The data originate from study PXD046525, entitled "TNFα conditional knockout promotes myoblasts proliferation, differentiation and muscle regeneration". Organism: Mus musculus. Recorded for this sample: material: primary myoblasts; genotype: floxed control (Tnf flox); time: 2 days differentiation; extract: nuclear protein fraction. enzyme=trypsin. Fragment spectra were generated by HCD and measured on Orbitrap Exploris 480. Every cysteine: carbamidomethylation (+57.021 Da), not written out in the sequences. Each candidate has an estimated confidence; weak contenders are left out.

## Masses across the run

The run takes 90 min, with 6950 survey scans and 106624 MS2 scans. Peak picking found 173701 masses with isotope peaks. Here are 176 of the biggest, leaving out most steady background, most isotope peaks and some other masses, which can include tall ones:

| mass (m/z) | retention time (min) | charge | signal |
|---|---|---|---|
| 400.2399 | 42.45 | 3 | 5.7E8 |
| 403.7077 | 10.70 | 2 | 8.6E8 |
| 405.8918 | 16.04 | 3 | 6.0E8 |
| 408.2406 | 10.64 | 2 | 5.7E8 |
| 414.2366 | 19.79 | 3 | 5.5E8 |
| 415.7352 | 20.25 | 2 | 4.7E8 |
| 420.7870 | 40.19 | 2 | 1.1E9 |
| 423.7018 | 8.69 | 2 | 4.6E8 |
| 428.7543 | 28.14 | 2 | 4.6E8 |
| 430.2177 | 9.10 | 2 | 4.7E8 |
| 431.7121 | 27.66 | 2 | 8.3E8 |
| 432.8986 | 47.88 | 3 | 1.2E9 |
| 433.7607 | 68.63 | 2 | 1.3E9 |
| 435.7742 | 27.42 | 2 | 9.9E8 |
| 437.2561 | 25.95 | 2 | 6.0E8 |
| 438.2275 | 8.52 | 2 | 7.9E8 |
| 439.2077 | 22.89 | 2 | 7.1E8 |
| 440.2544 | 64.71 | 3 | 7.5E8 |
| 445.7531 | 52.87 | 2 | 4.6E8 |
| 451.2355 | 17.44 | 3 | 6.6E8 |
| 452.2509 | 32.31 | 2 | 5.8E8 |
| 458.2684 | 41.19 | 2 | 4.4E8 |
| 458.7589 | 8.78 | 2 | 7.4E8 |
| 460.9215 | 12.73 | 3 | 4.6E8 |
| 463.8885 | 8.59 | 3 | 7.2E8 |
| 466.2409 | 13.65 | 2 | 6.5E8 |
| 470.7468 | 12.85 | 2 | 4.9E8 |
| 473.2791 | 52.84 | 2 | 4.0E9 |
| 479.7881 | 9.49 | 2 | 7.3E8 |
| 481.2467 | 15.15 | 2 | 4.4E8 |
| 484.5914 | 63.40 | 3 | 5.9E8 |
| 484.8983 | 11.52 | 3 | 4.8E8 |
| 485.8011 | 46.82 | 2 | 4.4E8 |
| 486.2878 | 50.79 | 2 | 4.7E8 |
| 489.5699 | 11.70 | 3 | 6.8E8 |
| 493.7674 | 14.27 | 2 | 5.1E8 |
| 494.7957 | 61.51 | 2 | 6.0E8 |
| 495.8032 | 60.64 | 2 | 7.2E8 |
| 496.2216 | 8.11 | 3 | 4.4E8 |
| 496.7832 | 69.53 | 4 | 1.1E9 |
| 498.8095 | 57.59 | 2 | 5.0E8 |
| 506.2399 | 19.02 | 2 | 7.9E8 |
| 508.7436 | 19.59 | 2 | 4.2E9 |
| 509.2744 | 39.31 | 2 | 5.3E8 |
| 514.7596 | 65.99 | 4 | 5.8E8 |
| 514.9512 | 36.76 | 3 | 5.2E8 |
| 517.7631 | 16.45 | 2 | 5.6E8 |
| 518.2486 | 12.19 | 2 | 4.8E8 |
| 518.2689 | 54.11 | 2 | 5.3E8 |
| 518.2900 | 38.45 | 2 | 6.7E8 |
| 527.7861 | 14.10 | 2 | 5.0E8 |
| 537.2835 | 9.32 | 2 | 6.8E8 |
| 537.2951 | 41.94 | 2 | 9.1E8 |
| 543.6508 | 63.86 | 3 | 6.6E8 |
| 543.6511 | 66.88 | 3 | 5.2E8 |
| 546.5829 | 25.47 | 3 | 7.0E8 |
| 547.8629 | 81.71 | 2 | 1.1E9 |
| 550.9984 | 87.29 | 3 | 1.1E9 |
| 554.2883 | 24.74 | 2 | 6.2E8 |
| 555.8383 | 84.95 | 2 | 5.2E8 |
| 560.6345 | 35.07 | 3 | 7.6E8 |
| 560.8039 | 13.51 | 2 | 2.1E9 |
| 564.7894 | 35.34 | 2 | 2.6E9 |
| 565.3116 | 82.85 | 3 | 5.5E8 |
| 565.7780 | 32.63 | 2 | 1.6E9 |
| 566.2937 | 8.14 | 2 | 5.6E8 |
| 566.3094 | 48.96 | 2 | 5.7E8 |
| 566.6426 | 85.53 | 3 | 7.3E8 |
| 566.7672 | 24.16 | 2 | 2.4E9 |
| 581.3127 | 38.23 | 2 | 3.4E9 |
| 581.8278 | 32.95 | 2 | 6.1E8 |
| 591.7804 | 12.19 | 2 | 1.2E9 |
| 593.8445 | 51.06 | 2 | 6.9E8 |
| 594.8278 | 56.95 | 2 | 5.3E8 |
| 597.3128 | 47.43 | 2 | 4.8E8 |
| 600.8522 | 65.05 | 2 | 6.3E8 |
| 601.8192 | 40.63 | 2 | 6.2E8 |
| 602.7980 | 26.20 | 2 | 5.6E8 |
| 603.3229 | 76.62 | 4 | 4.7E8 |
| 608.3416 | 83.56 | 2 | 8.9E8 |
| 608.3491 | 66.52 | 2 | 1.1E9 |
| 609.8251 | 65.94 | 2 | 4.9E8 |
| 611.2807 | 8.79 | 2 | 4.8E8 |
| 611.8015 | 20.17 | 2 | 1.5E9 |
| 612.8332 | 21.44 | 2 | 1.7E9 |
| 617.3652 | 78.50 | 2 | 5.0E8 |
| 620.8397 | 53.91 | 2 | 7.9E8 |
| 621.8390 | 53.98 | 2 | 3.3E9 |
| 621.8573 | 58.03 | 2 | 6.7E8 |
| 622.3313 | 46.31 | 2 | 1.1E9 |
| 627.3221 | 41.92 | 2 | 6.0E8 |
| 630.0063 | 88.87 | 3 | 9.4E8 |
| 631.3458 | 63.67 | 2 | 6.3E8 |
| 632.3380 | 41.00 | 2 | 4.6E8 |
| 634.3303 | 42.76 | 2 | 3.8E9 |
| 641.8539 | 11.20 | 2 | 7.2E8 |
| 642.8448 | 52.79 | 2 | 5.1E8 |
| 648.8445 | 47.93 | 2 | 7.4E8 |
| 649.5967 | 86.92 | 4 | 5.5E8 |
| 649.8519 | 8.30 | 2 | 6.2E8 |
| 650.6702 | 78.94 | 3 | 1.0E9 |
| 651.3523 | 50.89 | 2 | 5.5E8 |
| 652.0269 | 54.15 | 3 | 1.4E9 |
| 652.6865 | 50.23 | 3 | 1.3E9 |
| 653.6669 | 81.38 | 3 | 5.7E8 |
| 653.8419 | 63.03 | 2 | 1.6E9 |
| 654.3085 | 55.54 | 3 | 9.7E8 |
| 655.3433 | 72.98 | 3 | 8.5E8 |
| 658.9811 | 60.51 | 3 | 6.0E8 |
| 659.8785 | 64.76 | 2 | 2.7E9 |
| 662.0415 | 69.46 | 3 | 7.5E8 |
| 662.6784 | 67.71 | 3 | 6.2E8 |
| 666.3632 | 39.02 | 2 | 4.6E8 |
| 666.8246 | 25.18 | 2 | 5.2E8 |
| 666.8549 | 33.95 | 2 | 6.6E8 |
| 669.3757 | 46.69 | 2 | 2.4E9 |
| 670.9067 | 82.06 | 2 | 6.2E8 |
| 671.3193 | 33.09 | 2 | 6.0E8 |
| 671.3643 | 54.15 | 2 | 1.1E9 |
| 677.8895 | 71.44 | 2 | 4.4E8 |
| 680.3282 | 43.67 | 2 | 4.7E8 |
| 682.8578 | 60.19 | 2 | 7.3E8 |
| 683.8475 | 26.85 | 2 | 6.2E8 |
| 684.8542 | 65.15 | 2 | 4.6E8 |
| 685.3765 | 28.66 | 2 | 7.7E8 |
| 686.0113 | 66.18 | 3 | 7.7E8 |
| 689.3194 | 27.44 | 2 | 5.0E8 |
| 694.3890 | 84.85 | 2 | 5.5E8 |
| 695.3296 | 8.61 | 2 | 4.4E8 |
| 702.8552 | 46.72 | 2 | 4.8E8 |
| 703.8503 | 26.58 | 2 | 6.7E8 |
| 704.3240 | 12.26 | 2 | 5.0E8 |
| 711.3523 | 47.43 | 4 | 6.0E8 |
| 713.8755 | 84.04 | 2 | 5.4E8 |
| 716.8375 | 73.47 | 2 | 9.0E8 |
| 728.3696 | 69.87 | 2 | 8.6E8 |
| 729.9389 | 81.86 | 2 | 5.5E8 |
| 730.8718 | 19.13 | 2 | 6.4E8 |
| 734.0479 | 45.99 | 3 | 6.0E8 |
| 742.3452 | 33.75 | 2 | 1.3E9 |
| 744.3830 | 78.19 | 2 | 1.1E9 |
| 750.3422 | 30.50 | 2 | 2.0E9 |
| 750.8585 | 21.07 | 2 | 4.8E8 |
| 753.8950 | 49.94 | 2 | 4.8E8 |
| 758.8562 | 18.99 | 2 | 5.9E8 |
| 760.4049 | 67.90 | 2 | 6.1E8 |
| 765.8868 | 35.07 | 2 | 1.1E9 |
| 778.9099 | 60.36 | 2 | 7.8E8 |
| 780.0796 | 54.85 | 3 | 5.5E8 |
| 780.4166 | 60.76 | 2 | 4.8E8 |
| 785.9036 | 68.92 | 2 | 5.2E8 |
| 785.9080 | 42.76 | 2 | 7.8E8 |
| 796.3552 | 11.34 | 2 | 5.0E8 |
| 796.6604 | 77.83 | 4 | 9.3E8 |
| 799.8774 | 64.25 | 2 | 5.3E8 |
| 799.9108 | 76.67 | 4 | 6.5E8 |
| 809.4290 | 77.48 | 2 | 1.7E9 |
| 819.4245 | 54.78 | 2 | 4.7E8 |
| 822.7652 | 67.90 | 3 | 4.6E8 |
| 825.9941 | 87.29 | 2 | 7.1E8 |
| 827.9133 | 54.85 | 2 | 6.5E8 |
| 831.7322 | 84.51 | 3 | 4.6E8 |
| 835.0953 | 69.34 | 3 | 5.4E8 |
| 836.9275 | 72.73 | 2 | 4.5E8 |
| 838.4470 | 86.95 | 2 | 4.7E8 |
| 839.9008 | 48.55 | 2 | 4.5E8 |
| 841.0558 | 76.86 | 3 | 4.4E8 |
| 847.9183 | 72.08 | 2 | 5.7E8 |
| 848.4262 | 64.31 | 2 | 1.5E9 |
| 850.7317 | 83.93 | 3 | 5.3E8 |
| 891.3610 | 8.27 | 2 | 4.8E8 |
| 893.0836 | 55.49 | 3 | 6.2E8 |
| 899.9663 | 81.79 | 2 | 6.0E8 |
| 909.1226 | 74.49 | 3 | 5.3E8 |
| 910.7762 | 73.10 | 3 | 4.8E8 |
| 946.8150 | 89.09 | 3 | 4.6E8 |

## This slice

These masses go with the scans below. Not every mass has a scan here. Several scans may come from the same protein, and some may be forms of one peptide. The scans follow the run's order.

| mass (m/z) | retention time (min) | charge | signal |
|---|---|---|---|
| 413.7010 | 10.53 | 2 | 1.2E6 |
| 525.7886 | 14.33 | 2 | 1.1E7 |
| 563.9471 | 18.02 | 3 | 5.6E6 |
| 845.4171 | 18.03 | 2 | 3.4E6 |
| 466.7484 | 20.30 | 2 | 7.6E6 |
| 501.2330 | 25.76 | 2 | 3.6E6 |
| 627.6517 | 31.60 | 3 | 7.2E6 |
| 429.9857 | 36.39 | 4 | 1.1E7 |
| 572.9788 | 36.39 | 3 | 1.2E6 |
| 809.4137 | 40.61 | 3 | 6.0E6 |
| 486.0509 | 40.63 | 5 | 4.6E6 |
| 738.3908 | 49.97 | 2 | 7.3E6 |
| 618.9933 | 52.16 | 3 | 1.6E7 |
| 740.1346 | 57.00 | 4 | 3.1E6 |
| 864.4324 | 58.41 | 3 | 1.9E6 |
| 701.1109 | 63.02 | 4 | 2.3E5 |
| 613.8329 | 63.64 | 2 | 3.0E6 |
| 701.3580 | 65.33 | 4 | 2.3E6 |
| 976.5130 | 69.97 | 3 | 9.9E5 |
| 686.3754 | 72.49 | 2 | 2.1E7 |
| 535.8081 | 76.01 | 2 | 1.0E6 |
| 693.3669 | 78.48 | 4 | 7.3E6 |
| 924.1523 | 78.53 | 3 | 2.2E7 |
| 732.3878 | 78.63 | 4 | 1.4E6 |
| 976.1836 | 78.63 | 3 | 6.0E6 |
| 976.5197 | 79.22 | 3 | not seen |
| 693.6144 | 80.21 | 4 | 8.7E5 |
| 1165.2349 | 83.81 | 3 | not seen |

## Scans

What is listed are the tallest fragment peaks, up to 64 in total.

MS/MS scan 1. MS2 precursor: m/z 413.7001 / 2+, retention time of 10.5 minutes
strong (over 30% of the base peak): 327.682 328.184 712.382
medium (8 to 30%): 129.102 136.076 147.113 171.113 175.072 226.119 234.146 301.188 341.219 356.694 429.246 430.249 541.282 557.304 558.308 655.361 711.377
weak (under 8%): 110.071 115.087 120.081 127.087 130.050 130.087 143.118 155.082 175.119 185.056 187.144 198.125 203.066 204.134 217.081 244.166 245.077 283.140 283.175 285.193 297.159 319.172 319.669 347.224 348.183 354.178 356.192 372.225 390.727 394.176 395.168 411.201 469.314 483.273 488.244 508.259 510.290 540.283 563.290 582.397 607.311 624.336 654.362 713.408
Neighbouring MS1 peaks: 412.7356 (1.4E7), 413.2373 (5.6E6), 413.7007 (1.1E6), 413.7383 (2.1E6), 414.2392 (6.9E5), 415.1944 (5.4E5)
Hits:
#1 DSNYISK, 0.90
Protein: Platelet-derived growth factor receptor beta (Pdgfrb, P05622)
What each peak is: 129.102 = y1-18, 147.113 = y1, 234.146 = y2, 711.377 = y6, 175.072 = a2, 136.076 = immonium Y, 130.087 = y1-17, 624.336 = y5, 347.224 = y3, 203.066 = b2, 510.290 = y4, 356.192 = y6(2+), 185.056 = b2-18, 607.311 = y5-17
Probable second peptide in the scan: LGPQGAPGK/2 at m/z 412.74, with 171.113 = b2, 204.134 = y2, 301.188 = y3, 372.225 = y4, 429.246 = y5, 557.304 = y6, 654.362 = y7

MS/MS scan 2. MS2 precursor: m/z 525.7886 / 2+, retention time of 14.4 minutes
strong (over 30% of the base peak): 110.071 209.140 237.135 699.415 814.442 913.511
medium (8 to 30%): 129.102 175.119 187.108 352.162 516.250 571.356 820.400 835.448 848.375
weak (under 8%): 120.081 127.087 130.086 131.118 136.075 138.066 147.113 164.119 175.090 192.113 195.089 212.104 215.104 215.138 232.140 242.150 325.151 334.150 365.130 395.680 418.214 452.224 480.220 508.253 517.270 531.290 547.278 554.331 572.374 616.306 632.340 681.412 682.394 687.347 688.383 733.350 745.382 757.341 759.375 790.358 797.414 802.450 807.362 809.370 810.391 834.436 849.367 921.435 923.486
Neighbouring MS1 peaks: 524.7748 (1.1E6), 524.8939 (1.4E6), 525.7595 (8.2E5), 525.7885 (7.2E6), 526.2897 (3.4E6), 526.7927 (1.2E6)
Hits:
#1 HVDQPLSVR, 0.99
Protein: Platelet-derived growth factor receptor beta (Pdgfrb, P05622)
What each peak is: 814.442 = y7, 110.071 = immonium H, 209.140 = a2, 237.135 = b2, 913.511 = y8, 699.415 = y6, 571.356 = y5, 175.119 = y1, 187.108 = SV internal, 352.162 = b3, 517.270 = precursor-17(2+), 480.220 = b4, 334.150 = b3-18, 682.394 = y6-17, 759.375 = b7-18, 554.331 = y5-17, 215.104 = VD internal, 797.414 = y7-17, 452.224 = a4

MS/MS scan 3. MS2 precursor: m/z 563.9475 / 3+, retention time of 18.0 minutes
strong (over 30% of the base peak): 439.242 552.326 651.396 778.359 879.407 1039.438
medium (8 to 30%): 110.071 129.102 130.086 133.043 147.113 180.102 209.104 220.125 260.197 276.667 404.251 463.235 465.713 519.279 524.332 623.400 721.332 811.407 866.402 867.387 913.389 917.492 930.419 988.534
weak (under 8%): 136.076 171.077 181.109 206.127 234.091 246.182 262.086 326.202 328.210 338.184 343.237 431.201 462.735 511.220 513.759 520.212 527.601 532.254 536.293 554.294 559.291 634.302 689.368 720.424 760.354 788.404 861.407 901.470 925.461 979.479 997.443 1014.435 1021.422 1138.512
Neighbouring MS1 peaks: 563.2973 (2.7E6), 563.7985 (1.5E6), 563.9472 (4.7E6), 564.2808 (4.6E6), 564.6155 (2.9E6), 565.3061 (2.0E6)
Hits:
#1 RGPQLVCTGSDDGTVK, 0.99
Protein: U5 small nuclear ribonucleoprotein 40 kDa protein (Snrnp40, Q6PE01)
What each peak is: 552.326 = b5, 439.242 = b4, 651.396 = b6, 1039.438 = y10, 778.359 = y8, 879.407 = y9, 133.043 = immonium C(cam), 129.102 = y1-18, 147.113 = y1, 524.332 = a5, 276.667 = b5(2+), 623.400 = a6, 721.332 = y7, 404.251 = y4, 220.125 = b4(2+), 519.279 = y5, 130.086 = y1-17, 326.202 = b6(2+), 634.302 = y6, 1021.422 = y10-18, 511.220 = y10-18(2+), 246.182 = y2, 760.354 = y8-18, 262.086 = CT internal, 431.201 = y9-18(2+), 1138.512 = y11, 234.091 = CT-28 internal

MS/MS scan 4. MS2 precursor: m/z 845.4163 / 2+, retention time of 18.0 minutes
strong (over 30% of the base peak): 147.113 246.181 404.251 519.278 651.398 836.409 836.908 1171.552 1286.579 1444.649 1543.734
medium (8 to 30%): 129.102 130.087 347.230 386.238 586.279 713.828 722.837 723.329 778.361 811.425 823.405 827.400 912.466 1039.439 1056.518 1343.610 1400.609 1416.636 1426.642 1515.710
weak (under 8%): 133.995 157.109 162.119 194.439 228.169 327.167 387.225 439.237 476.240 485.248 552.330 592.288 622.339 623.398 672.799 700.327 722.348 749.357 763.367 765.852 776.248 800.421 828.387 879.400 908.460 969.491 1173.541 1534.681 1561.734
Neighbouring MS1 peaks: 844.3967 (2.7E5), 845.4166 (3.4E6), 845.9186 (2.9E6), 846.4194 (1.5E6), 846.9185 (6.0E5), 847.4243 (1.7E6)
The same neutral mass as scan 3, at another charge and at about the same time. The peaks in common include that scan's b6, y1, y2, y4, y5, y8, y9 and y10.
Hits:
#1 RGPQLVCTGSDDGTVK, 0.99
Protein: U5 small nuclear ribonucleoprotein 40 kDa protein (Snrnp40, Q6PE01)
What each peak is: 836.908 = precursor-17(2+), 836.409 = precursor-18(2+), 404.251 = y4, 1286.579 = b12, 147.113 = y1, 1171.552 = b11, 519.278 = y5, 1543.734 = b15, 651.398 = b6, 1444.649 = b14, 246.181 = y2, 129.102 = y1-18, 130.087 = y1-17, 713.828 = b14-18(2+), 811.425 = b7, 722.837 = b14(2+), 1343.610 = b13, 1426.642 = b14-18, 1515.710 = y15-18, 912.466 = b8, 1039.439 = y10, 586.279 = b11(2+), 386.238 = y4-18, 1056.518 = b10, 778.361 = y8, 347.230 = y3, 969.491 = b9, 879.400 = y9, 552.330 = b5, 763.367 = b15-18(2+), 485.248 = b9(2+), 439.237 = b4, 387.225 = y4-17, 623.398 = a6, 476.240 = b9-18(2+), 228.169 = y2-18

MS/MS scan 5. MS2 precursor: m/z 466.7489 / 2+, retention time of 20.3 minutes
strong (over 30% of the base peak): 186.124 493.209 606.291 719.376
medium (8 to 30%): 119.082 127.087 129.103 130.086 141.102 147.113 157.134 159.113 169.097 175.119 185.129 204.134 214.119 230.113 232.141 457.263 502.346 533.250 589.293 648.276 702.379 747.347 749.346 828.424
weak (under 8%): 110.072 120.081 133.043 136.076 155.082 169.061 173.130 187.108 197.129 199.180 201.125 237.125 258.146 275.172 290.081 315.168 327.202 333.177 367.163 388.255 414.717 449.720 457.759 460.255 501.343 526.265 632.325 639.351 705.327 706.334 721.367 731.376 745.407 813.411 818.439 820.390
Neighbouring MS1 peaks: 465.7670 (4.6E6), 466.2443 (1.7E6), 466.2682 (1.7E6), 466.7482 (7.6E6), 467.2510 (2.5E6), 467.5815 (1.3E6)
Hits:
#1 NVLICEGK, 0.99
Protein: Platelet-derived growth factor receptor beta (Pdgfrb, P05622)
What each peak is: 186.124 = a2, 719.376 = y6, 606.291 = y5, 493.209 = y4, 214.119 = b2, 147.113 = y1, 129.103 = y1-18, 204.134 = y2, 130.086 = y1-17, 187.108 = y2-17, 333.177 = y3, 818.439 = y7, 327.202 = b3, 315.168 = y3-18, 133.043 = immonium C(cam), 290.081 = CE internal

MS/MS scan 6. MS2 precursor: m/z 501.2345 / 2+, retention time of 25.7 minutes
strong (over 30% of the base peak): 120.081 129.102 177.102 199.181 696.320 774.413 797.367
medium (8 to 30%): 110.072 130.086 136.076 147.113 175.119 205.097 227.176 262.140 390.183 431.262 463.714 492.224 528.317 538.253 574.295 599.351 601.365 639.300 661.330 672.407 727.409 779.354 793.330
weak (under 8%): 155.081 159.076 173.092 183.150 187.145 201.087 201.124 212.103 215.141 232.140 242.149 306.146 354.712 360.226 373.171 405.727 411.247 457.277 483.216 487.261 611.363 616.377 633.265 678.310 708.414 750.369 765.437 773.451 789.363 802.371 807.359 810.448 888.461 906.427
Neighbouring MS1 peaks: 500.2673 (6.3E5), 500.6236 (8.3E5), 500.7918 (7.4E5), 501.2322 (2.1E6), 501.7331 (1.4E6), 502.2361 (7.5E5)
Hits:
#1 GFTGTFEDK, 0.99
Protein: Platelet-derived growth factor receptor beta (Pdgfrb, P05622)
What each peak is: 177.102 = a2, 120.081 = immonium F, 797.367 = y7, 696.320 = y6, 129.102 = y1-18, 205.097 = b2, 262.140 = y2, 390.183 = y7-18(2+), 147.113 = y1, 492.224 = precursor-18(2+), 639.300 = y5, 538.253 = y4, 779.354 = y7-18, 130.086 = y1-17, 463.714 = y8-18(2+), 306.146 = b3, 678.310 = y6-18, 373.171 = y3-18, 159.076 = TG internal

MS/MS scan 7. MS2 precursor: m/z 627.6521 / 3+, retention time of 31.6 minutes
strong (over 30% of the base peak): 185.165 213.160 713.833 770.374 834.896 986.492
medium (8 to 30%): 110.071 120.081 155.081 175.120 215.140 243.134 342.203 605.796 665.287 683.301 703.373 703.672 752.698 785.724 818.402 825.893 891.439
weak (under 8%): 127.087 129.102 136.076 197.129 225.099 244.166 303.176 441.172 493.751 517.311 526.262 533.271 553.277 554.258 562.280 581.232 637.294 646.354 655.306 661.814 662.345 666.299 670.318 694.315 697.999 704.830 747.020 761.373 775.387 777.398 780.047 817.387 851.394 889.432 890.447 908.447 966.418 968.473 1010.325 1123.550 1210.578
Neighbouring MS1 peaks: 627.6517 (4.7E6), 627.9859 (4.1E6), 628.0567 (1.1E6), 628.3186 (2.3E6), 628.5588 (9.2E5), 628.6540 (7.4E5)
Hits:
#1 VLELSESHPAN[Deamidated]GEQTIR, 0.99
Protein: Platelet-derived growth factor receptor beta (Pdgfrb, P05622)
What each peak is: 834.896 = y15(2+), 185.165 = a2, 986.492 = y9, 213.160 = b2, 770.374 = y14(2+), 713.833 = y13(2+), 825.893 = y15-18(2+), 891.439 = y16(2+), 818.402 = y7, 703.373 = y6, 110.071 = immonium H, 342.203 = b3, 243.134 = LE internal, 215.140 = TI internal, 605.796 = y11(2+), 175.120 = y1, 670.318 = y12(2+), 562.280 = y10(2+), 493.751 = y9(2+), 889.432 = y8, 1123.550 = y10, 225.099 = SH internal, 441.172 = SESH internal, 646.354 = y5, 761.373 = y14-18(2+), 553.277 = y10-18(2+), 517.311 = y4, 968.473 = y9-18, 197.129 = TI-18 internal, 1210.578 = y11, 704.830 = y13-18(2+)

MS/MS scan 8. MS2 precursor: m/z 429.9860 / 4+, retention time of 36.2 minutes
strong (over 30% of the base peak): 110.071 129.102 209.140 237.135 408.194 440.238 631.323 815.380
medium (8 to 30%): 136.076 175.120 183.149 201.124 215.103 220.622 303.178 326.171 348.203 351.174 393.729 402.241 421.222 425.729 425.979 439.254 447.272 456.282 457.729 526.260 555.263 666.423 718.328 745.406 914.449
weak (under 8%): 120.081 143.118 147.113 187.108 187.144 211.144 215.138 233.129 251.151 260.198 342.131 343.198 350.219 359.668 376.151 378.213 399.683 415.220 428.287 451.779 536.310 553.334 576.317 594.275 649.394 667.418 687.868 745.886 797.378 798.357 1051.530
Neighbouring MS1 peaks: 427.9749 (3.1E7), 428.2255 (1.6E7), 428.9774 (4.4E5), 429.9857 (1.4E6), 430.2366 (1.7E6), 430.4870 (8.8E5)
Hits:
#1 KVDIPLHVPYDHQR, 0.99
Protein: Platelet-derived growth factor receptor beta (Pdgfrb, P05622)
What each peak is: 815.380 = y6, 110.071 = immonium H, 408.194 = y6(2+), 631.323 = y10(2+), 209.140 = HV-28 internal, 237.135 = HV internal, 440.238 = y3, 421.222 = y10(3+), 425.979 = precursor-17(4+)+i, 425.729 = precursor-17(4+), 220.622 = y3(2+), 456.282 = b4, 351.174 = y8(3+), 526.260 = y8(2+), 555.263 = y4, 439.254 = b4-17, 348.203 = PLH internal, 666.423 = b6, 303.178 = y2, 718.328 = y5, 914.449 = y7, 402.241 = b7(2+), 447.272 = PLHV internal, 457.729 = y7(2+), 215.103 = VD internal, 393.729 = b7-17(2+), 175.120 = y1, 136.076 = immonium Y, 326.171 = b3-17, 376.151 = PYD internal, 553.334 = b5, 649.394 = b6-17, 251.151 = LH internal, 798.357 = y6-17, 687.868 = y11(2+), 211.144 = b2-17, 187.108 = VD-28 internal, 350.219 = LHV internal, 451.779 = b8(2+), 399.683 = y6-17(2+), 343.198 = b3, 359.668 = y5(2+), 536.310 = b5-17, 428.287 = a4

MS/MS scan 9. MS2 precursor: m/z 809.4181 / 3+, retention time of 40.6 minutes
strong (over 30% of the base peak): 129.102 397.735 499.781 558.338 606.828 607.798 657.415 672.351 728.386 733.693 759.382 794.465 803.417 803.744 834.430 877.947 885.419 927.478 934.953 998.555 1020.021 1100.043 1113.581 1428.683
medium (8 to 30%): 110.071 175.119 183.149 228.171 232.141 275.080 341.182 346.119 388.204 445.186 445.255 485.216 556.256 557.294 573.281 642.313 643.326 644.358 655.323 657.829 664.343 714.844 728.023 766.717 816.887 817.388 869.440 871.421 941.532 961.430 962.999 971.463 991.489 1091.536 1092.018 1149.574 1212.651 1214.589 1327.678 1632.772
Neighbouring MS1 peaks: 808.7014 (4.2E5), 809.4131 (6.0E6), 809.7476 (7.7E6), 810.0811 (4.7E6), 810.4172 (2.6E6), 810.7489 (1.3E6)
Hits:
#1 KVCNAVSPDKDVDGFHVINVGR, 0.99
Protein: Bifunctional methylenetetrahydrofolate dehydrogenase/cyclohydrolase, mitochondrial (Mthfd2, P18155)
What each peak is: 803.744 = precursor-17(3+), 877.947 = y16(2+), 558.338 = y5, 499.781 = y9(2+), 794.465 = y7, 998.555 = y9, 834.430 = y15(2+), 397.735 = y7(2+), 1113.581 = y10, 1100.043 = y20(2+), 733.693 = y20(3+), 803.417 = precursor-18(3+), 927.478 = y17(2+), 672.351 = b6, 728.386 = y13(2+), 885.419 = b16(2+), 759.382 = b7, 1428.683 = b13, 1020.021 = y19(2+), 606.828 = y11(2+), 607.798 = b11(2+), 934.953 = b17(2+), 714.844 = b13(2+), 962.999 = y18(2+), 445.255 = y4, 766.717 = y21(3+), 971.463 = b9, 1149.574 = y21(2+), 556.256 = b5-17, 1327.678 = y12, 1214.589 = b11, 346.119 = CNA internal, 1212.651 = y11, 110.071 = immonium H, 232.141 = y2, 445.186 = VCNA internal, 573.281 = b5, 175.119 = y1, 557.294 = y10(2+), 664.343 = y12(2+), 655.323 = b6-17, 941.532 = y8, 869.440 = y16-17(2+), 644.358 = a6, 485.216 = b4-17, 388.204 = b3, 1632.772 = b15, 991.489 = b18(2+), 817.388 = b15(2+)+i, 228.171 = b2, 816.887 = b15(2+), 275.080 = CN internal, 341.182 = PDK internal

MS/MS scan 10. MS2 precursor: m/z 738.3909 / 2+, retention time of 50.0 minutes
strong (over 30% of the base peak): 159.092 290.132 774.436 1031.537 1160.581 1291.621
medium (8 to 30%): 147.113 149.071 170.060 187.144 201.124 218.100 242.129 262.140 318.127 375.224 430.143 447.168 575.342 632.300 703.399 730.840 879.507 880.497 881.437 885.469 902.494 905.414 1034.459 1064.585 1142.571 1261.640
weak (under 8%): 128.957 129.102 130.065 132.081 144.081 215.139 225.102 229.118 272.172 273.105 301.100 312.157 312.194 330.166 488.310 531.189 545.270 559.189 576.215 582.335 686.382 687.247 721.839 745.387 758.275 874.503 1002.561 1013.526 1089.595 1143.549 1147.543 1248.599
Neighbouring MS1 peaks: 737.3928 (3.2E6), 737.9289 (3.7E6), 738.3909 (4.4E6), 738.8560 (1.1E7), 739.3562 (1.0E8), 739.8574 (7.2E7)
Hits:
#1 TLGDSGAGELVLSTR, 0.90
Protein: Platelet-derived growth factor receptor beta (Pdgfrb, P05622)
What each peak is: 187.144 = a2, 1261.640 = y13, 215.139 = b2, 874.503 = y8, 1002.561 = y10, 1089.595 = y11
Probable second peptide in the scan: WMEEQAQSLIDK/2 at m/z 739.35, with 147.113 = y1, 262.140 = y2, 318.127 = b2, 375.224 = y3, 447.168 = b3, 488.310 = y4, 575.342 = y5, 576.215 = b4, 703.399 = y6, 774.436 = y7, 902.494 = y8, 1031.537 = y9, 1160.581 = y10, 1291.621 = y11

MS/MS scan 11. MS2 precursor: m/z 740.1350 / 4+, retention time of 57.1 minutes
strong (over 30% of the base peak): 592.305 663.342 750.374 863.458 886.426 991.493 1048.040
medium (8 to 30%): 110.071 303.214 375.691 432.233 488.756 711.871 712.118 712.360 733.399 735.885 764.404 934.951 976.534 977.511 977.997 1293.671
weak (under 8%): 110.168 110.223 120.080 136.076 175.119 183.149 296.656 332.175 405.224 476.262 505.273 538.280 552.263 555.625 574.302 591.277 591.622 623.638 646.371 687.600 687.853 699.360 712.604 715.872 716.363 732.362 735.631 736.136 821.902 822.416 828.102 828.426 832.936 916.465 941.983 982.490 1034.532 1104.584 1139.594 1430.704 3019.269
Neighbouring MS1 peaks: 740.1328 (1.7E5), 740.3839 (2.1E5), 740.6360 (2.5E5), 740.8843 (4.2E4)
Hits:
#1 LPGHAGSINEVAFHPDEPIILSASSDKR, 0.99
Protein: U5 small nuclear ribonucleoprotein 40 kDa protein (Snrnp40, Q6PE01)
What each peak is: 991.493 = b19(2+), 750.374 = y7, 886.426 = b17(2+), 1048.040 = b20(2+), 863.458 = y8, 592.305 = y5, 663.342 = y6, 303.214 = y2, 934.951 = b18(2+), 976.534 = y9, 432.233 = y8(2+), 375.691 = y7(2+), 735.885 = precursor-18(4+)+i, 733.399 = b8, 110.071 = immonium H, 1293.671 = b13, 736.136 = precursor-18(4+)+2i, 623.638 = b18(3+), 505.273 = y4, 175.119 = y1, 476.262 = b5, 120.080 = immonium F, 687.853 = y26(4+)+i, 1104.584 = b21(2+), 832.936 = y15(2+), 538.280 = b11(2+), 941.983 = y17(2+), 183.149 = a2, 332.175 = y6(2+), 732.362 = y7-18, 982.490 = b19-18(2+), 687.600 = y26(4+), 821.902 = b16(2+), 296.656 = y5(2+), 405.224 = b4, 916.465 = y26(3+), 735.631 = precursor-18(4+), 555.625 = y15(3+), 552.263 = PDEPI internal

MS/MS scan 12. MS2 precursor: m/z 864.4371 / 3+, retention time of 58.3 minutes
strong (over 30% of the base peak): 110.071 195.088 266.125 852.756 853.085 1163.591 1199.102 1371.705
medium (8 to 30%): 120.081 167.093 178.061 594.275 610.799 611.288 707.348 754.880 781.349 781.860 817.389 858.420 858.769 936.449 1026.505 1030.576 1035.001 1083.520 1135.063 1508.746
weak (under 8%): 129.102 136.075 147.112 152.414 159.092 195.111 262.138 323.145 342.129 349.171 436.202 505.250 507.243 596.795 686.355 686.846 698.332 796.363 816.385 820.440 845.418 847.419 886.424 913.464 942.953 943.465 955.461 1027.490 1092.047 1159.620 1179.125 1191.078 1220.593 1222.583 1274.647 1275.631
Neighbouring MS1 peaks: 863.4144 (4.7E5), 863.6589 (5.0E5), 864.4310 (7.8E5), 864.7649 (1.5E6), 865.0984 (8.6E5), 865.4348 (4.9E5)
Hits:
#1 GHAGSINEVAFHPDEPIILSASSDK, 0.90
Protein: U5 small nuclear ribonucleoprotein 40 kDa protein (Snrnp40, Q6PE01)
What each peak is: 195.088 = b2, 1371.705 = y13, 1199.102 = y23(2+), 1163.591 = y22(2+), 266.125 = b3, 110.071 = immonium H, 1083.520 = b11, 1030.576 = y10, 167.093 = a2, 610.799 = b12(2+), 594.275 = y6, 858.769 = precursor-17(3+), 936.449 = b10, 781.349 = b15(2+), 1035.001 = y19(2+), 858.420 = precursor-18(3+), 120.081 = immonium F, 1508.746 = y14, 754.880 = y14(2+), 1026.505 = y19-17(2+), 707.348 = y7, 1135.063 = y21(2+), 129.102 = y1-18, 913.464 = y17(2+), 820.440 = y8, 1220.593 = b12, 349.171 = y3, 686.355 = y13(2+), 1159.620 = y11, 436.202 = y4, 323.145 = b4, 886.424 = b17(2+), 845.418 = y24(3+), 262.138 = y2, 942.953 = b18(2+), 342.129 = PDE internal, 1274.647 = y12, 507.243 = y5, 147.112 = y1, 505.250 = b6-18, 847.419 = b9-18

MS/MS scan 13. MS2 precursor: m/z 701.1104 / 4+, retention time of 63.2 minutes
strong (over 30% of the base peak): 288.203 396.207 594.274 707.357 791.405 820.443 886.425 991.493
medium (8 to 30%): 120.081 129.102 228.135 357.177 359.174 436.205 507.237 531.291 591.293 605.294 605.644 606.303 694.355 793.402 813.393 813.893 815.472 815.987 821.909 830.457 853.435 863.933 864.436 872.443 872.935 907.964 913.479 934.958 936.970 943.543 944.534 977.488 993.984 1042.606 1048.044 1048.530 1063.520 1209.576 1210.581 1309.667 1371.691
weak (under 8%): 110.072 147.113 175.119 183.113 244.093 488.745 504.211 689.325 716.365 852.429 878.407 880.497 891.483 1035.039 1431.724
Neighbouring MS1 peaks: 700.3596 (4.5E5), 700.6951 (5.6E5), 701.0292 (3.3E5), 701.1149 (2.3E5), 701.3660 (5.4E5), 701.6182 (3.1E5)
Against scan 11, this peptide measures about 156.10 Da lighter. Shared peaks include scan 11's b16(2+), b17(2+), b18(2+), b19(2+) and b20(2+). Moved by the same mass: that scan's y2 to 147.113 (y1 here), y5 to 436.205 (y4 here), y6 to 507.237 (y5 here), y7 to 594.274 (y6 here), y8 to 707.357 (y7 here).
Hits:
#1 LPGHAGSINEVAFHPDEPIILSASSDK, 0.99
Protein: U5 small nuclear ribonucleoprotein 40 kDa protein (Snrnp40, Q6PE01)
What each peak is: 594.274 = y6, 991.493 = b19(2+), 707.357 = y7, 886.425 = b17(2+), 820.443 = y8, 1048.044 = b20(2+), 228.135 = IN internal, 507.237 = y5, 821.909 = b16(2+), 934.958 = b18(2+), 120.081 = immonium F, 591.293 = b17(3+), 436.205 = y4, 864.436 = y25(3+), 1371.691 = y13, 129.102 = y1-18, 813.893 = b16-17(2+)+i, 913.479 = y17(2+), 863.933 = y16(2+), 813.393 = b16-17(2+), 357.177 = INE internal, 244.093 = NE internal, 110.072 = immonium H, 147.113 = y1, 488.745 = b10(2+)

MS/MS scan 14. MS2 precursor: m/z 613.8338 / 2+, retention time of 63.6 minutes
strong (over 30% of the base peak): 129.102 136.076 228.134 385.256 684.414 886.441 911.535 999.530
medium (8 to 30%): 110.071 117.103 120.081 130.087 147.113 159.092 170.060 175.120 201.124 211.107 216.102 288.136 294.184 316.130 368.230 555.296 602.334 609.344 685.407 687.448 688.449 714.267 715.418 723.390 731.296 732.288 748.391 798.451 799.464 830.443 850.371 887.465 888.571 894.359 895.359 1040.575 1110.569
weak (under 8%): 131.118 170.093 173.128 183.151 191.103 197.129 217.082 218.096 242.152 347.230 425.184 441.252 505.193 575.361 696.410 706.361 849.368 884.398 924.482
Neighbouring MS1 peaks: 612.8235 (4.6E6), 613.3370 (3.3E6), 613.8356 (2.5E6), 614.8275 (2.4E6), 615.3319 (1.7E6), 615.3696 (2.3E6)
Hits:
#1 VQIYNPAFFK, 0.99
Protein: CMP-N-acetylneuraminate-beta-galactosamide-alpha-2,3-sialyltransferase 2 (St3gal2, Q11204)
What each peak is: 228.134 = b2, 136.076 = immonium Y, 999.530 = y8, 129.102 = y1-18, 886.441 = y7, 120.081 = immonium F, 609.344 = y5, 211.107 = b2-17, 147.113 = y1, 723.390 = y6, 294.184 = y2, 130.087 = y1-17, 1110.569 = y9-17, 441.252 = y3, 706.361 = y6-17

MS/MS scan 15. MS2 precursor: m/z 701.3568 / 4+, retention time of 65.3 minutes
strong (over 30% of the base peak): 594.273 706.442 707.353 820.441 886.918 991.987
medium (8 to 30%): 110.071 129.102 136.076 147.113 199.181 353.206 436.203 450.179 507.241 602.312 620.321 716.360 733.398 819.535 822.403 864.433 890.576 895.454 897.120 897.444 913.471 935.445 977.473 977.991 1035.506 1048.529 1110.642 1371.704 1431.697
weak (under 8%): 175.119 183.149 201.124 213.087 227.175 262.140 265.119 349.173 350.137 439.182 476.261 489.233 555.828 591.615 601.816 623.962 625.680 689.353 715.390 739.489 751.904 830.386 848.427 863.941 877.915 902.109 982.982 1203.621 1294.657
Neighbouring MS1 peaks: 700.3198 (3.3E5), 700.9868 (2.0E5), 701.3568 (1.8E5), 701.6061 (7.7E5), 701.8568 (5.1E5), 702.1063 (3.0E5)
Compared with scan 13, this peptide measures about 0.99 Da heavier. Shared peaks include scan 13's y4, y5, y6, y7, y8, y13, y16(2+) and y17(2+). Moved by the same mass, divided by the ion's charge: scan 13's b10(2+) to 489.233, b16(2+) to 822.403, b17(2+) to 886.918, b17(3+) to 591.615, b18(2+) to 935.445.
Hits:
#1 LPGHAGSIN[Deamidated]EVAFHPDEPIILSASSDK, 0.99
Protein: U5 small nuclear ribonucleoprotein 40 kDa protein (Snrnp40, Q6PE01)
What each peak is: 594.273 = y6, 991.987 = b19(2+), 886.918 = b17(2+), 707.353 = y7, 820.441 = y8, 1048.529 = b20(2+), 935.445 = b18(2+), 507.241 = y5, 110.071 = immonium H, 977.991 = y18(2+), 1035.506 = y19(2+), 602.312 = b7-18, 436.203 = y4, 1371.704 = y13, 199.181 = II-28 internal, 822.403 = b16(2+), 620.321 = b7, 913.471 = y17(2+), 977.473 = b10, 1431.697 = b14, 733.398 = b8, 129.102 = y1-18, 716.360 = b14(2+), 147.113 = y1, 897.120 = y26(3+), 489.233 = b10(2+), 227.175 = II internal, 183.149 = a2, 623.962 = b18(3+), 476.261 = b5, 848.427 = b9, 349.173 = y3, 201.124 = SI internal, 877.915 = b17-18(2+), 689.353 = y7-18, 213.087 = PD internal, 863.941 = y16(2+), 262.140 = y2, 982.982 = b19-18(2+), 439.182 = PDEP internal, 591.615 = b17(3+), 1294.657 = b13, 715.390 = b8-18

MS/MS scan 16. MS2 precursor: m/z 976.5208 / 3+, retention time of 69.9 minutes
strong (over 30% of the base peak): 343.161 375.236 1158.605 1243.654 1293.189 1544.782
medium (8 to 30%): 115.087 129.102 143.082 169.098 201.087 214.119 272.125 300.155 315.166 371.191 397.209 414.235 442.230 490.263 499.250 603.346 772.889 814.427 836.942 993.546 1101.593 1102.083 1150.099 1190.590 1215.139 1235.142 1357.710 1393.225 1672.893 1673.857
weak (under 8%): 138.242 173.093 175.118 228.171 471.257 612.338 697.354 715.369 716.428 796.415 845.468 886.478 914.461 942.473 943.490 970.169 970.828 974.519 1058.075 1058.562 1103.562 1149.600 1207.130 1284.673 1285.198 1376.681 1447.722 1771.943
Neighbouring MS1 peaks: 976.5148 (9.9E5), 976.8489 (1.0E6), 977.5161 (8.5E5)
Hits:
#1 AAAEVGINSETIVKPASVSEEELLN[Deamidated]SIR, 0.90
Protein: Bifunctional methylenetetrahydrofolate dehydrogenase/cyclohydrolase, mitochondrial (Mthfd2, P18155)
What each peak is: 1243.654 = y23(2+), 1544.782 = y14, 1158.605 = y21(2+), 343.161 = b4, 1293.189 = y24(2+), 375.236 = y3, 201.087 = AE internal, 214.119 = b3, 143.082 = b2, 836.942 = y15(2+), 490.263 = y4, 442.230 = b5, 1215.139 = y22(2+), 1190.590 = y10, 1101.593 = y20(2+), 414.235 = y7-18(2+), 315.166 = a4, 499.250 = b6, 272.125 = AAE internal, 993.546 = y18(2+), 772.889 = y14(2+), 115.087 = a2, 300.155 = AEV internal, 1235.142 = y23-17(2+), 1393.225 = y26(2+), 1357.710 = y25(2+), 1150.099 = y21-17(2+), 1672.893 = y15, 371.191 = AAEV internal, 603.346 = y5, 169.098 = PA internal, 886.478 = y16(2+), 175.118 = y1, 974.519 = y8, 715.369 = y13-18(2+), 716.428 = y6, 1771.943 = y16, 845.468 = y7, 612.338 = b7, 970.828 = precursor-17(3+), 1284.673 = y24-17(2+), 173.093 = AE-28 internal, 228.171 = VK internal, 1149.600 = y21-18(2+), 1103.562 = y9, 471.257 = a6, 1058.075 = y19(2+), 1447.722 = y13, 1376.681 = y12

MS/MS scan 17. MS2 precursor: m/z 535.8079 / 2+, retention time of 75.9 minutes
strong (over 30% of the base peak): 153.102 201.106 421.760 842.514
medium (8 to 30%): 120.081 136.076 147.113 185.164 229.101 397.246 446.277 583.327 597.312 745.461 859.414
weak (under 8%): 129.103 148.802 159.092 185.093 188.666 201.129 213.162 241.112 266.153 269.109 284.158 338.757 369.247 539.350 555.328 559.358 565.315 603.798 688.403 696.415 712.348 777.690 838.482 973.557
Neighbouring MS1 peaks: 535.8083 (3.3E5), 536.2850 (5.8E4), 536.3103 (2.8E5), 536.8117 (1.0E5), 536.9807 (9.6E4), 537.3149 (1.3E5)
Hits:
#1 PMPSVLWLK, 0.99
Protein: Platelet-derived growth factor receptor beta (Pdgfrb, P05622)
What each peak is: 842.514 = y7, 201.106 = a2, 421.760 = y7(2+), 229.101 = b2, 185.164 = VL-28 internal, 583.327 = PSVLW internal, 745.461 = y6, 446.277 = y3, 397.246 = PSVL internal, 147.113 = y1, 559.358 = y4, 973.557 = y8, 185.093 = PS internal, 213.162 = VL internal, 129.103 = y1-18, 284.158 = PSV internal, 266.153 = PSV-18 internal, 159.092 = immonium W

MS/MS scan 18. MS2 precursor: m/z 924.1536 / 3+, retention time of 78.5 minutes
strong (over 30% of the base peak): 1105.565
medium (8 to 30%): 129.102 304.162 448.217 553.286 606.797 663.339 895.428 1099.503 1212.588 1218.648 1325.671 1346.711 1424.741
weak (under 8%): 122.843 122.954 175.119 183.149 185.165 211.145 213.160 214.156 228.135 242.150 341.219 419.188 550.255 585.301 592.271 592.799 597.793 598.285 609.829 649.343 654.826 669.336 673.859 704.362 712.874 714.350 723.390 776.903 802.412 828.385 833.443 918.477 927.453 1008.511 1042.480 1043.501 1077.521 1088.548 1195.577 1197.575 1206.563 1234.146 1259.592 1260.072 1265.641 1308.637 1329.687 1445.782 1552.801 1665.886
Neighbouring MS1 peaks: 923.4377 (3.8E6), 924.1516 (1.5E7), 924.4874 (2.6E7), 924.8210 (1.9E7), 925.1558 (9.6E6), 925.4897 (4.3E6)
Hits:
#1 KLNNDENVDGLLVQLPLPEHIDER, 0.99
Protein: Bifunctional methylenetetrahydrofolate dehydrogenase/cyclohydrolase, mitochondrial (Mthfd2, P18155)
What each peak is: 1105.565 = y9, 1212.588 = b11, 895.428 = y7, 1325.671 = b12, 606.797 = b11(2+), 1099.503 = b10, 663.339 = b12(2+), 553.286 = y9(2+), 304.162 = y2, 1218.648 = y10, 1346.711 = y11, 448.217 = y7(2+), 1424.741 = b13, 550.255 = b10(2+), 228.135 = LN internal, 712.874 = b13(2+), 1665.886 = b15, 833.443 = b15(2+), 1552.801 = b14, 1042.480 = b9, 1445.782 = y12, 341.219 = LVQ internal, 1329.687 = y11-17, 609.829 = y10(2+), 183.149 = LP-28 internal, 1008.511 = y8, 598.285 = b11-17(2+), 776.903 = b14(2+), 927.453 = b8, 211.145 = LP internal, 669.336 = y5, 1234.146 = b22(2+), 654.826 = b12-17(2+), 213.160 = LV internal, 175.119 = y1, 828.385 = b7, 419.188 = y3, 723.390 = y12(2+), 214.156 = QL-28 internal, 1088.548 = y9-17, 704.362 = b13-17(2+), 585.301 = b5, 185.165 = LV-28 internal, 918.477 = precursor-17(3+), 597.793 = b11-18(2+), 1308.637 = b12-17, 592.271 = PEHID internal, 242.150 = QL internal, 673.859 = y11(2+)

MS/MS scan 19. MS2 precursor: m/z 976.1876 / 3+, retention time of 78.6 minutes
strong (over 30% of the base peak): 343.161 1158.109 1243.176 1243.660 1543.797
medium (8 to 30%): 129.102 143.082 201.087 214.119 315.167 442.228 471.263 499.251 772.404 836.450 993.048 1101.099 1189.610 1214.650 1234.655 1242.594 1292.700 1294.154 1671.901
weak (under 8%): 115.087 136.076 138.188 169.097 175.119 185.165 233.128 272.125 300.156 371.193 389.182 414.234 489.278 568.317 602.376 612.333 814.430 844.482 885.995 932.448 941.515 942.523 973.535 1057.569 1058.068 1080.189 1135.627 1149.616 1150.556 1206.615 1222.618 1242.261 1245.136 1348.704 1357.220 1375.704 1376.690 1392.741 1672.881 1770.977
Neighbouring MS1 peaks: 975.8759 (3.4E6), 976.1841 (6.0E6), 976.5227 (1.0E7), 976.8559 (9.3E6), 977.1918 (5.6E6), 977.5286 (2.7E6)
Relative to scan 16, this peptide measures about 1.00 Da lighter. Recurring here: that scan's b2, b3, b4, b5, b6, b7 and y1. Moved by the same mass: scan 16's y7 to 844.482, y8 to 973.535, y10 to 1189.610, y12 to 1375.704, y14 to 1543.797.
Hits:
#1 AAAEVGINSETIVKPASVSEEELLNSIR, 0.99
Protein: Bifunctional methylenetetrahydrofolate dehydrogenase/cyclohydrolase, mitochondrial (Mthfd2, P18155)
What each peak is: 1243.176 = y23(2+), 1543.797 = y14, 343.161 = b4, 1158.109 = y21(2+), 1292.700 = y24(2+), 143.082 = b2, 214.119 = b3, 836.450 = y15(2+), 201.087 = AE internal, 1214.650 = y22(2+), 1189.610 = y10, 442.228 = b5, 1101.099 = y20(2+), 1234.655 = y23-17(2+), 499.251 = b6, 772.404 = y14(2+), 471.263 = y4-18, 1671.901 = y15, 993.048 = y18(2+), 315.167 = a4, 371.193 = AAEV internal, 1357.220 = y25(2+), 414.234 = y7-17(2+), 844.482 = y7, 300.156 = AEV internal, 973.535 = y8, 115.087 = a2, 169.097 = PA internal, 942.523 = y17(2+), 1058.068 = y19(2+)+i, 272.125 = AAE internal, 489.278 = y4, 1375.704 = y12, 1392.741 = y26(2+), 175.119 = y1, 612.333 = b7, 1770.977 = y16, 885.995 = y16(2+), 1057.569 = y19(2+), 1348.704 = y25-17(2+)

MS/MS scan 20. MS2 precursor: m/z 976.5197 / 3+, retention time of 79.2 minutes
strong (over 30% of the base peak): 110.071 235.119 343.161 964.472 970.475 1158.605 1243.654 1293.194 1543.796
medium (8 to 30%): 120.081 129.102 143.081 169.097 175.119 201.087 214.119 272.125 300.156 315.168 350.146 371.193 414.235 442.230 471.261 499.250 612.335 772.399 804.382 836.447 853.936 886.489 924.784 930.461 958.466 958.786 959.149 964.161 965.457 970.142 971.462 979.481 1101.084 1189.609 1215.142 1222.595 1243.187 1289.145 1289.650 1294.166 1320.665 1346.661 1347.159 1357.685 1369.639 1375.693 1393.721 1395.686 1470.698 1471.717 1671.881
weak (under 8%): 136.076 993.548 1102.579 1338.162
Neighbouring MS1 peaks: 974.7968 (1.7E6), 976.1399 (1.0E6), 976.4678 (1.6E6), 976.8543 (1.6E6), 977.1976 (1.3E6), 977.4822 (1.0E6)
Same precursor as scan 16, but 9 min later. A modification may sit on another residue here, which would move the fragments between the two sites. Shared peaks include scan 16's b5, b6, b7, y1, y21(2+), y22(2+), y23(2+) and y24(2+).
Hits:
#1 AAAEVGIN[Deamidated]SETIVKPASVSEEELLNSIR, 0.85
Protein: Bifunctional methylenetetrahydrofolate dehydrogenase/cyclohydrolase, mitochondrial (Mthfd2, P18155)
What each peak is: 1243.654 = y23(2+), 1158.605 = y21(2+), 1543.796 = y14, 343.161 = b4, 1293.194 = y24(2+), 214.119 = b3, 201.087 = AE internal, 143.081 = b2, 1101.084 = y20(2+), 414.235 = y7-17(2+), 499.250 = b6, 1189.609 = y10, 1215.142 = y22(2+), 442.230 = b5, 175.119 = y1, 836.447 = y15(2+), 315.168 = a4, 1671.881 = y15, 371.193 = AAEV internal, 1320.665 = b26(2+), 612.335 = b7, 300.156 = AEV internal, 1375.693 = y12, 471.261 = y4-18, 772.399 = y14(2+), 169.097 = PA internal, 272.125 = AAE internal, 1102.579 = y9

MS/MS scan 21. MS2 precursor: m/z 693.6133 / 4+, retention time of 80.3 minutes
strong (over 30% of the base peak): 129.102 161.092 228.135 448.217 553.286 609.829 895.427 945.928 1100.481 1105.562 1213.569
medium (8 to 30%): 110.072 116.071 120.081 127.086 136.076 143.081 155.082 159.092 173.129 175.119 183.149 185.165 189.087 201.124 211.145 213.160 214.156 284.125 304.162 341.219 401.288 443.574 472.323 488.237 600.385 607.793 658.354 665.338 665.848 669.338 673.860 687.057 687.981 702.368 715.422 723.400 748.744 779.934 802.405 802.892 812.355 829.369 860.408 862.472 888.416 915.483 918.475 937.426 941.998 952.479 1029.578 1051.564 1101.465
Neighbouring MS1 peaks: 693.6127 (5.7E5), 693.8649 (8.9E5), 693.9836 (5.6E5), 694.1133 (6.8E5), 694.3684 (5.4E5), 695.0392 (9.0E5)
Hits:
#1 KLNNDEN[Deamidated]VDGLLVQLPLPEHIDER, 0.30
#2 KLN[Deamidated]NDENVDGLLVQLPLPEHIDER, 0.30
#3 KLNN[Deamidated]DENVDGLLVQLPLPEHIDER, 0.25
Localization is not certain.
Protein: Bifunctional methylenetetrahydrofolate dehydrogenase/cyclohydrolase, mitochondrial (Mthfd2, P18155)
What each peak is, taking the likeliest candidate: 1105.562 = y9, 895.427 = y7, 553.286 = y9(2+), 1100.481 = b10, 609.829 = y10(2+), 448.217 = y7(2+), 1213.569 = b11, 665.338 = y11-17(2+), 829.369 = b7, 341.219 = LVQ internal, 304.162 = y2, 175.119 = y1, 110.072 = immonium H, 779.934 = y13(2+), 673.860 = y11(2+), 669.338 = y5

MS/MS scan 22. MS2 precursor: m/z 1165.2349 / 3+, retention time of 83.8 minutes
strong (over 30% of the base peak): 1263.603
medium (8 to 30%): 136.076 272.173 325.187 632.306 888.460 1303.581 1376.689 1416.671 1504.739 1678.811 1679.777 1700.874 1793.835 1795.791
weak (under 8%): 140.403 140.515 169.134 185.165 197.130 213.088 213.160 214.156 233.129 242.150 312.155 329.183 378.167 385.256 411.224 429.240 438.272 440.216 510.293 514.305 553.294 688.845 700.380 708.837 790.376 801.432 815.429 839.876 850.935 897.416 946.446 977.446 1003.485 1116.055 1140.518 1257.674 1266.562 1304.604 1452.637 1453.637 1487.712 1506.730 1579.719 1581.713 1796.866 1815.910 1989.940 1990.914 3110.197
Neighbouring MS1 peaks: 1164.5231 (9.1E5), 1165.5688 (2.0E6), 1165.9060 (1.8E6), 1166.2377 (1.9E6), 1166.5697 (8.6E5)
Hits:
#1 VIESVSSDGHEYIYVDPVQLPYDSTWELPR, 0.99
Protein: Platelet-derived growth factor receptor beta (Pdgfrb, P05622)
What each peak is: 1263.603 = y10, 1793.835 = b16, 325.187 = PVQ internal, 1416.671 = b13, 1376.689 = y11, 632.306 = y10(2+), 1678.811 = b15, 1504.739 = y12, 272.173 = y2, 1700.874 = y14, 888.460 = y7, 136.076 = immonium Y, 1303.581 = b12, 1579.719 = b14, 440.216 = DPVQ internal, 850.935 = y14(2+), 169.134 = PV-28 internal, 185.165 = a2, 214.156 = QL-28 internal, 1003.485 = y8, 438.272 = PVQL internal, 213.160 = b2, 385.256 = y3, 197.130 = PV internal, 1116.055 = b20(2+), 312.155 = VDP internal, 1140.518 = b11, 688.845 = y11(2+), 378.167 = YVD internal, 1815.910 = y15, 790.376 = b14(2+), 700.380 = y5, 897.416 = b16(2+), 708.837 = b13(2+), 1487.712 = y12-17, 242.150 = QL internal, 411.224 = b4-18, 213.088 = DP internal, 510.293 = b5-18, 1989.940 = b18, 801.432 = y6, 514.305 = y4, 429.240 = b4

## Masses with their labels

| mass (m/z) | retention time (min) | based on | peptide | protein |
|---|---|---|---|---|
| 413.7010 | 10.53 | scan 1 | DSNYISK | Pdgfrb |
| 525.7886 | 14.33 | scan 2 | HVDQPLSVR | Pdgfrb |
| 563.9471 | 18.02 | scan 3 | RGPQLVCTGSDDGTVK | Snrnp40 |
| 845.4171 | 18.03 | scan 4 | RGPQLVCTGSDDGTVK | Snrnp40 |
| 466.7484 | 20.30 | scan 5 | NVLICEGK | Pdgfrb |
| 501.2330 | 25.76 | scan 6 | GFTGTFEDK | Pdgfrb |
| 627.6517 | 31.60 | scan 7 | VLELSESHPAN[Deamidated]GEQTIR | Pdgfrb |
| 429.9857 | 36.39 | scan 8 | KVDIPLHVPYDHQR | Pdgfrb |
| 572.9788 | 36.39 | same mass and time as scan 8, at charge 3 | KVDIPLHVPYDHQR | Pdgfrb |
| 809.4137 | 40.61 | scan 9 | KVCNAVSPDKDVDGFHVINVGR | Mthfd2 |
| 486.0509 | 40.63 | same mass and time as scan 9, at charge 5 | KVCNAVSPDKDVDGFHVINVGR | Mthfd2 |
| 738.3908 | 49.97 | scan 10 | TLGDSGAGELVLSTR | Pdgfrb |
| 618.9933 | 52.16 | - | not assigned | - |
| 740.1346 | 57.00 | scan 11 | LPGHAGSINEVAFHPDEPIILSASSDKR | Snrnp40 |
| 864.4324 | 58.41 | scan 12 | GHAGSINEVAFHPDEPIILSASSDK | Snrnp40 |
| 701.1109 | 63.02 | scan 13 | LPGHAGSINEVAFHPDEPIILSASSDK | Snrnp40 |
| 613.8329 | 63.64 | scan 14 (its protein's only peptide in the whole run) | VQIYNPAFFK | St3gal2 (rests on one peptide) |
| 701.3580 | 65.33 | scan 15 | LPGHAGSIN[Deamidated]EVAFHPDEPIILSASSDK | Snrnp40 |
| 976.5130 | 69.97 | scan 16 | AAAEVGINSETIVKPASVSEEELLN[Deamidated]SIR | Mthfd2 |
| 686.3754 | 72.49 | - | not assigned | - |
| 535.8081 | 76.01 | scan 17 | PMPSVLWLK | Pdgfrb |
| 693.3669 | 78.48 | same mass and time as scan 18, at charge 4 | KLNNDENVDGLLVQLPLPEHIDER | Mthfd2 |
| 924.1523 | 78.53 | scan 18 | KLNNDENVDGLLVQLPLPEHIDER | Mthfd2 |
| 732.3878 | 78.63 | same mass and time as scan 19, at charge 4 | AAAEVGINSETIVKPASVSEEELLNSIR | Mthfd2 |
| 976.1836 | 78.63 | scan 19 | AAAEVGINSETIVKPASVSEEELLNSIR | Mthfd2 |
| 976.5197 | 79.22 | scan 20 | AAAEVGIN[Deamidated]SETIVKPASVSEEELLNSIR | Mthfd2 |
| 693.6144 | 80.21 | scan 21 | KLNNDEN[Deamidated]VDGLLVQLPLPEHIDER (site uncertain) | Mthfd2 |
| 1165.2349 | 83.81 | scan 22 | VIESVSSDGHEYIYVDPVQLPYDSTWELPR | Pdgfrb |

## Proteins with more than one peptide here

- Scans 1, 2, 5, 6, 7, 8, 10, 17 and 22: 9 peptides of Platelet-derived growth factor receptor beta (Pdgfrb, P05622). These scans cover residues 163-185, 343-351, 355-369, 418-434, 498-506, 567-596, 830-837 and 853-859 of its 1098 residues.
- Scans 3, 4, 11, 12, 13 and 15: 4 peptides of U5 small nuclear ribonucleoprotein 40 kDa protein (Snrnp40, Q6PE01). These scans cover residues 163-178 and 324-351 of its 358 residues.
- Scans 9, 16, 18, 19, 20 and 21: 3 peptides of Bifunctional methylenetetrahydrofolate dehydrogenase/cyclohydrolase, mitochondrial (Mthfd2, P18155). These scans cover residues 91-164 of its 350 residues.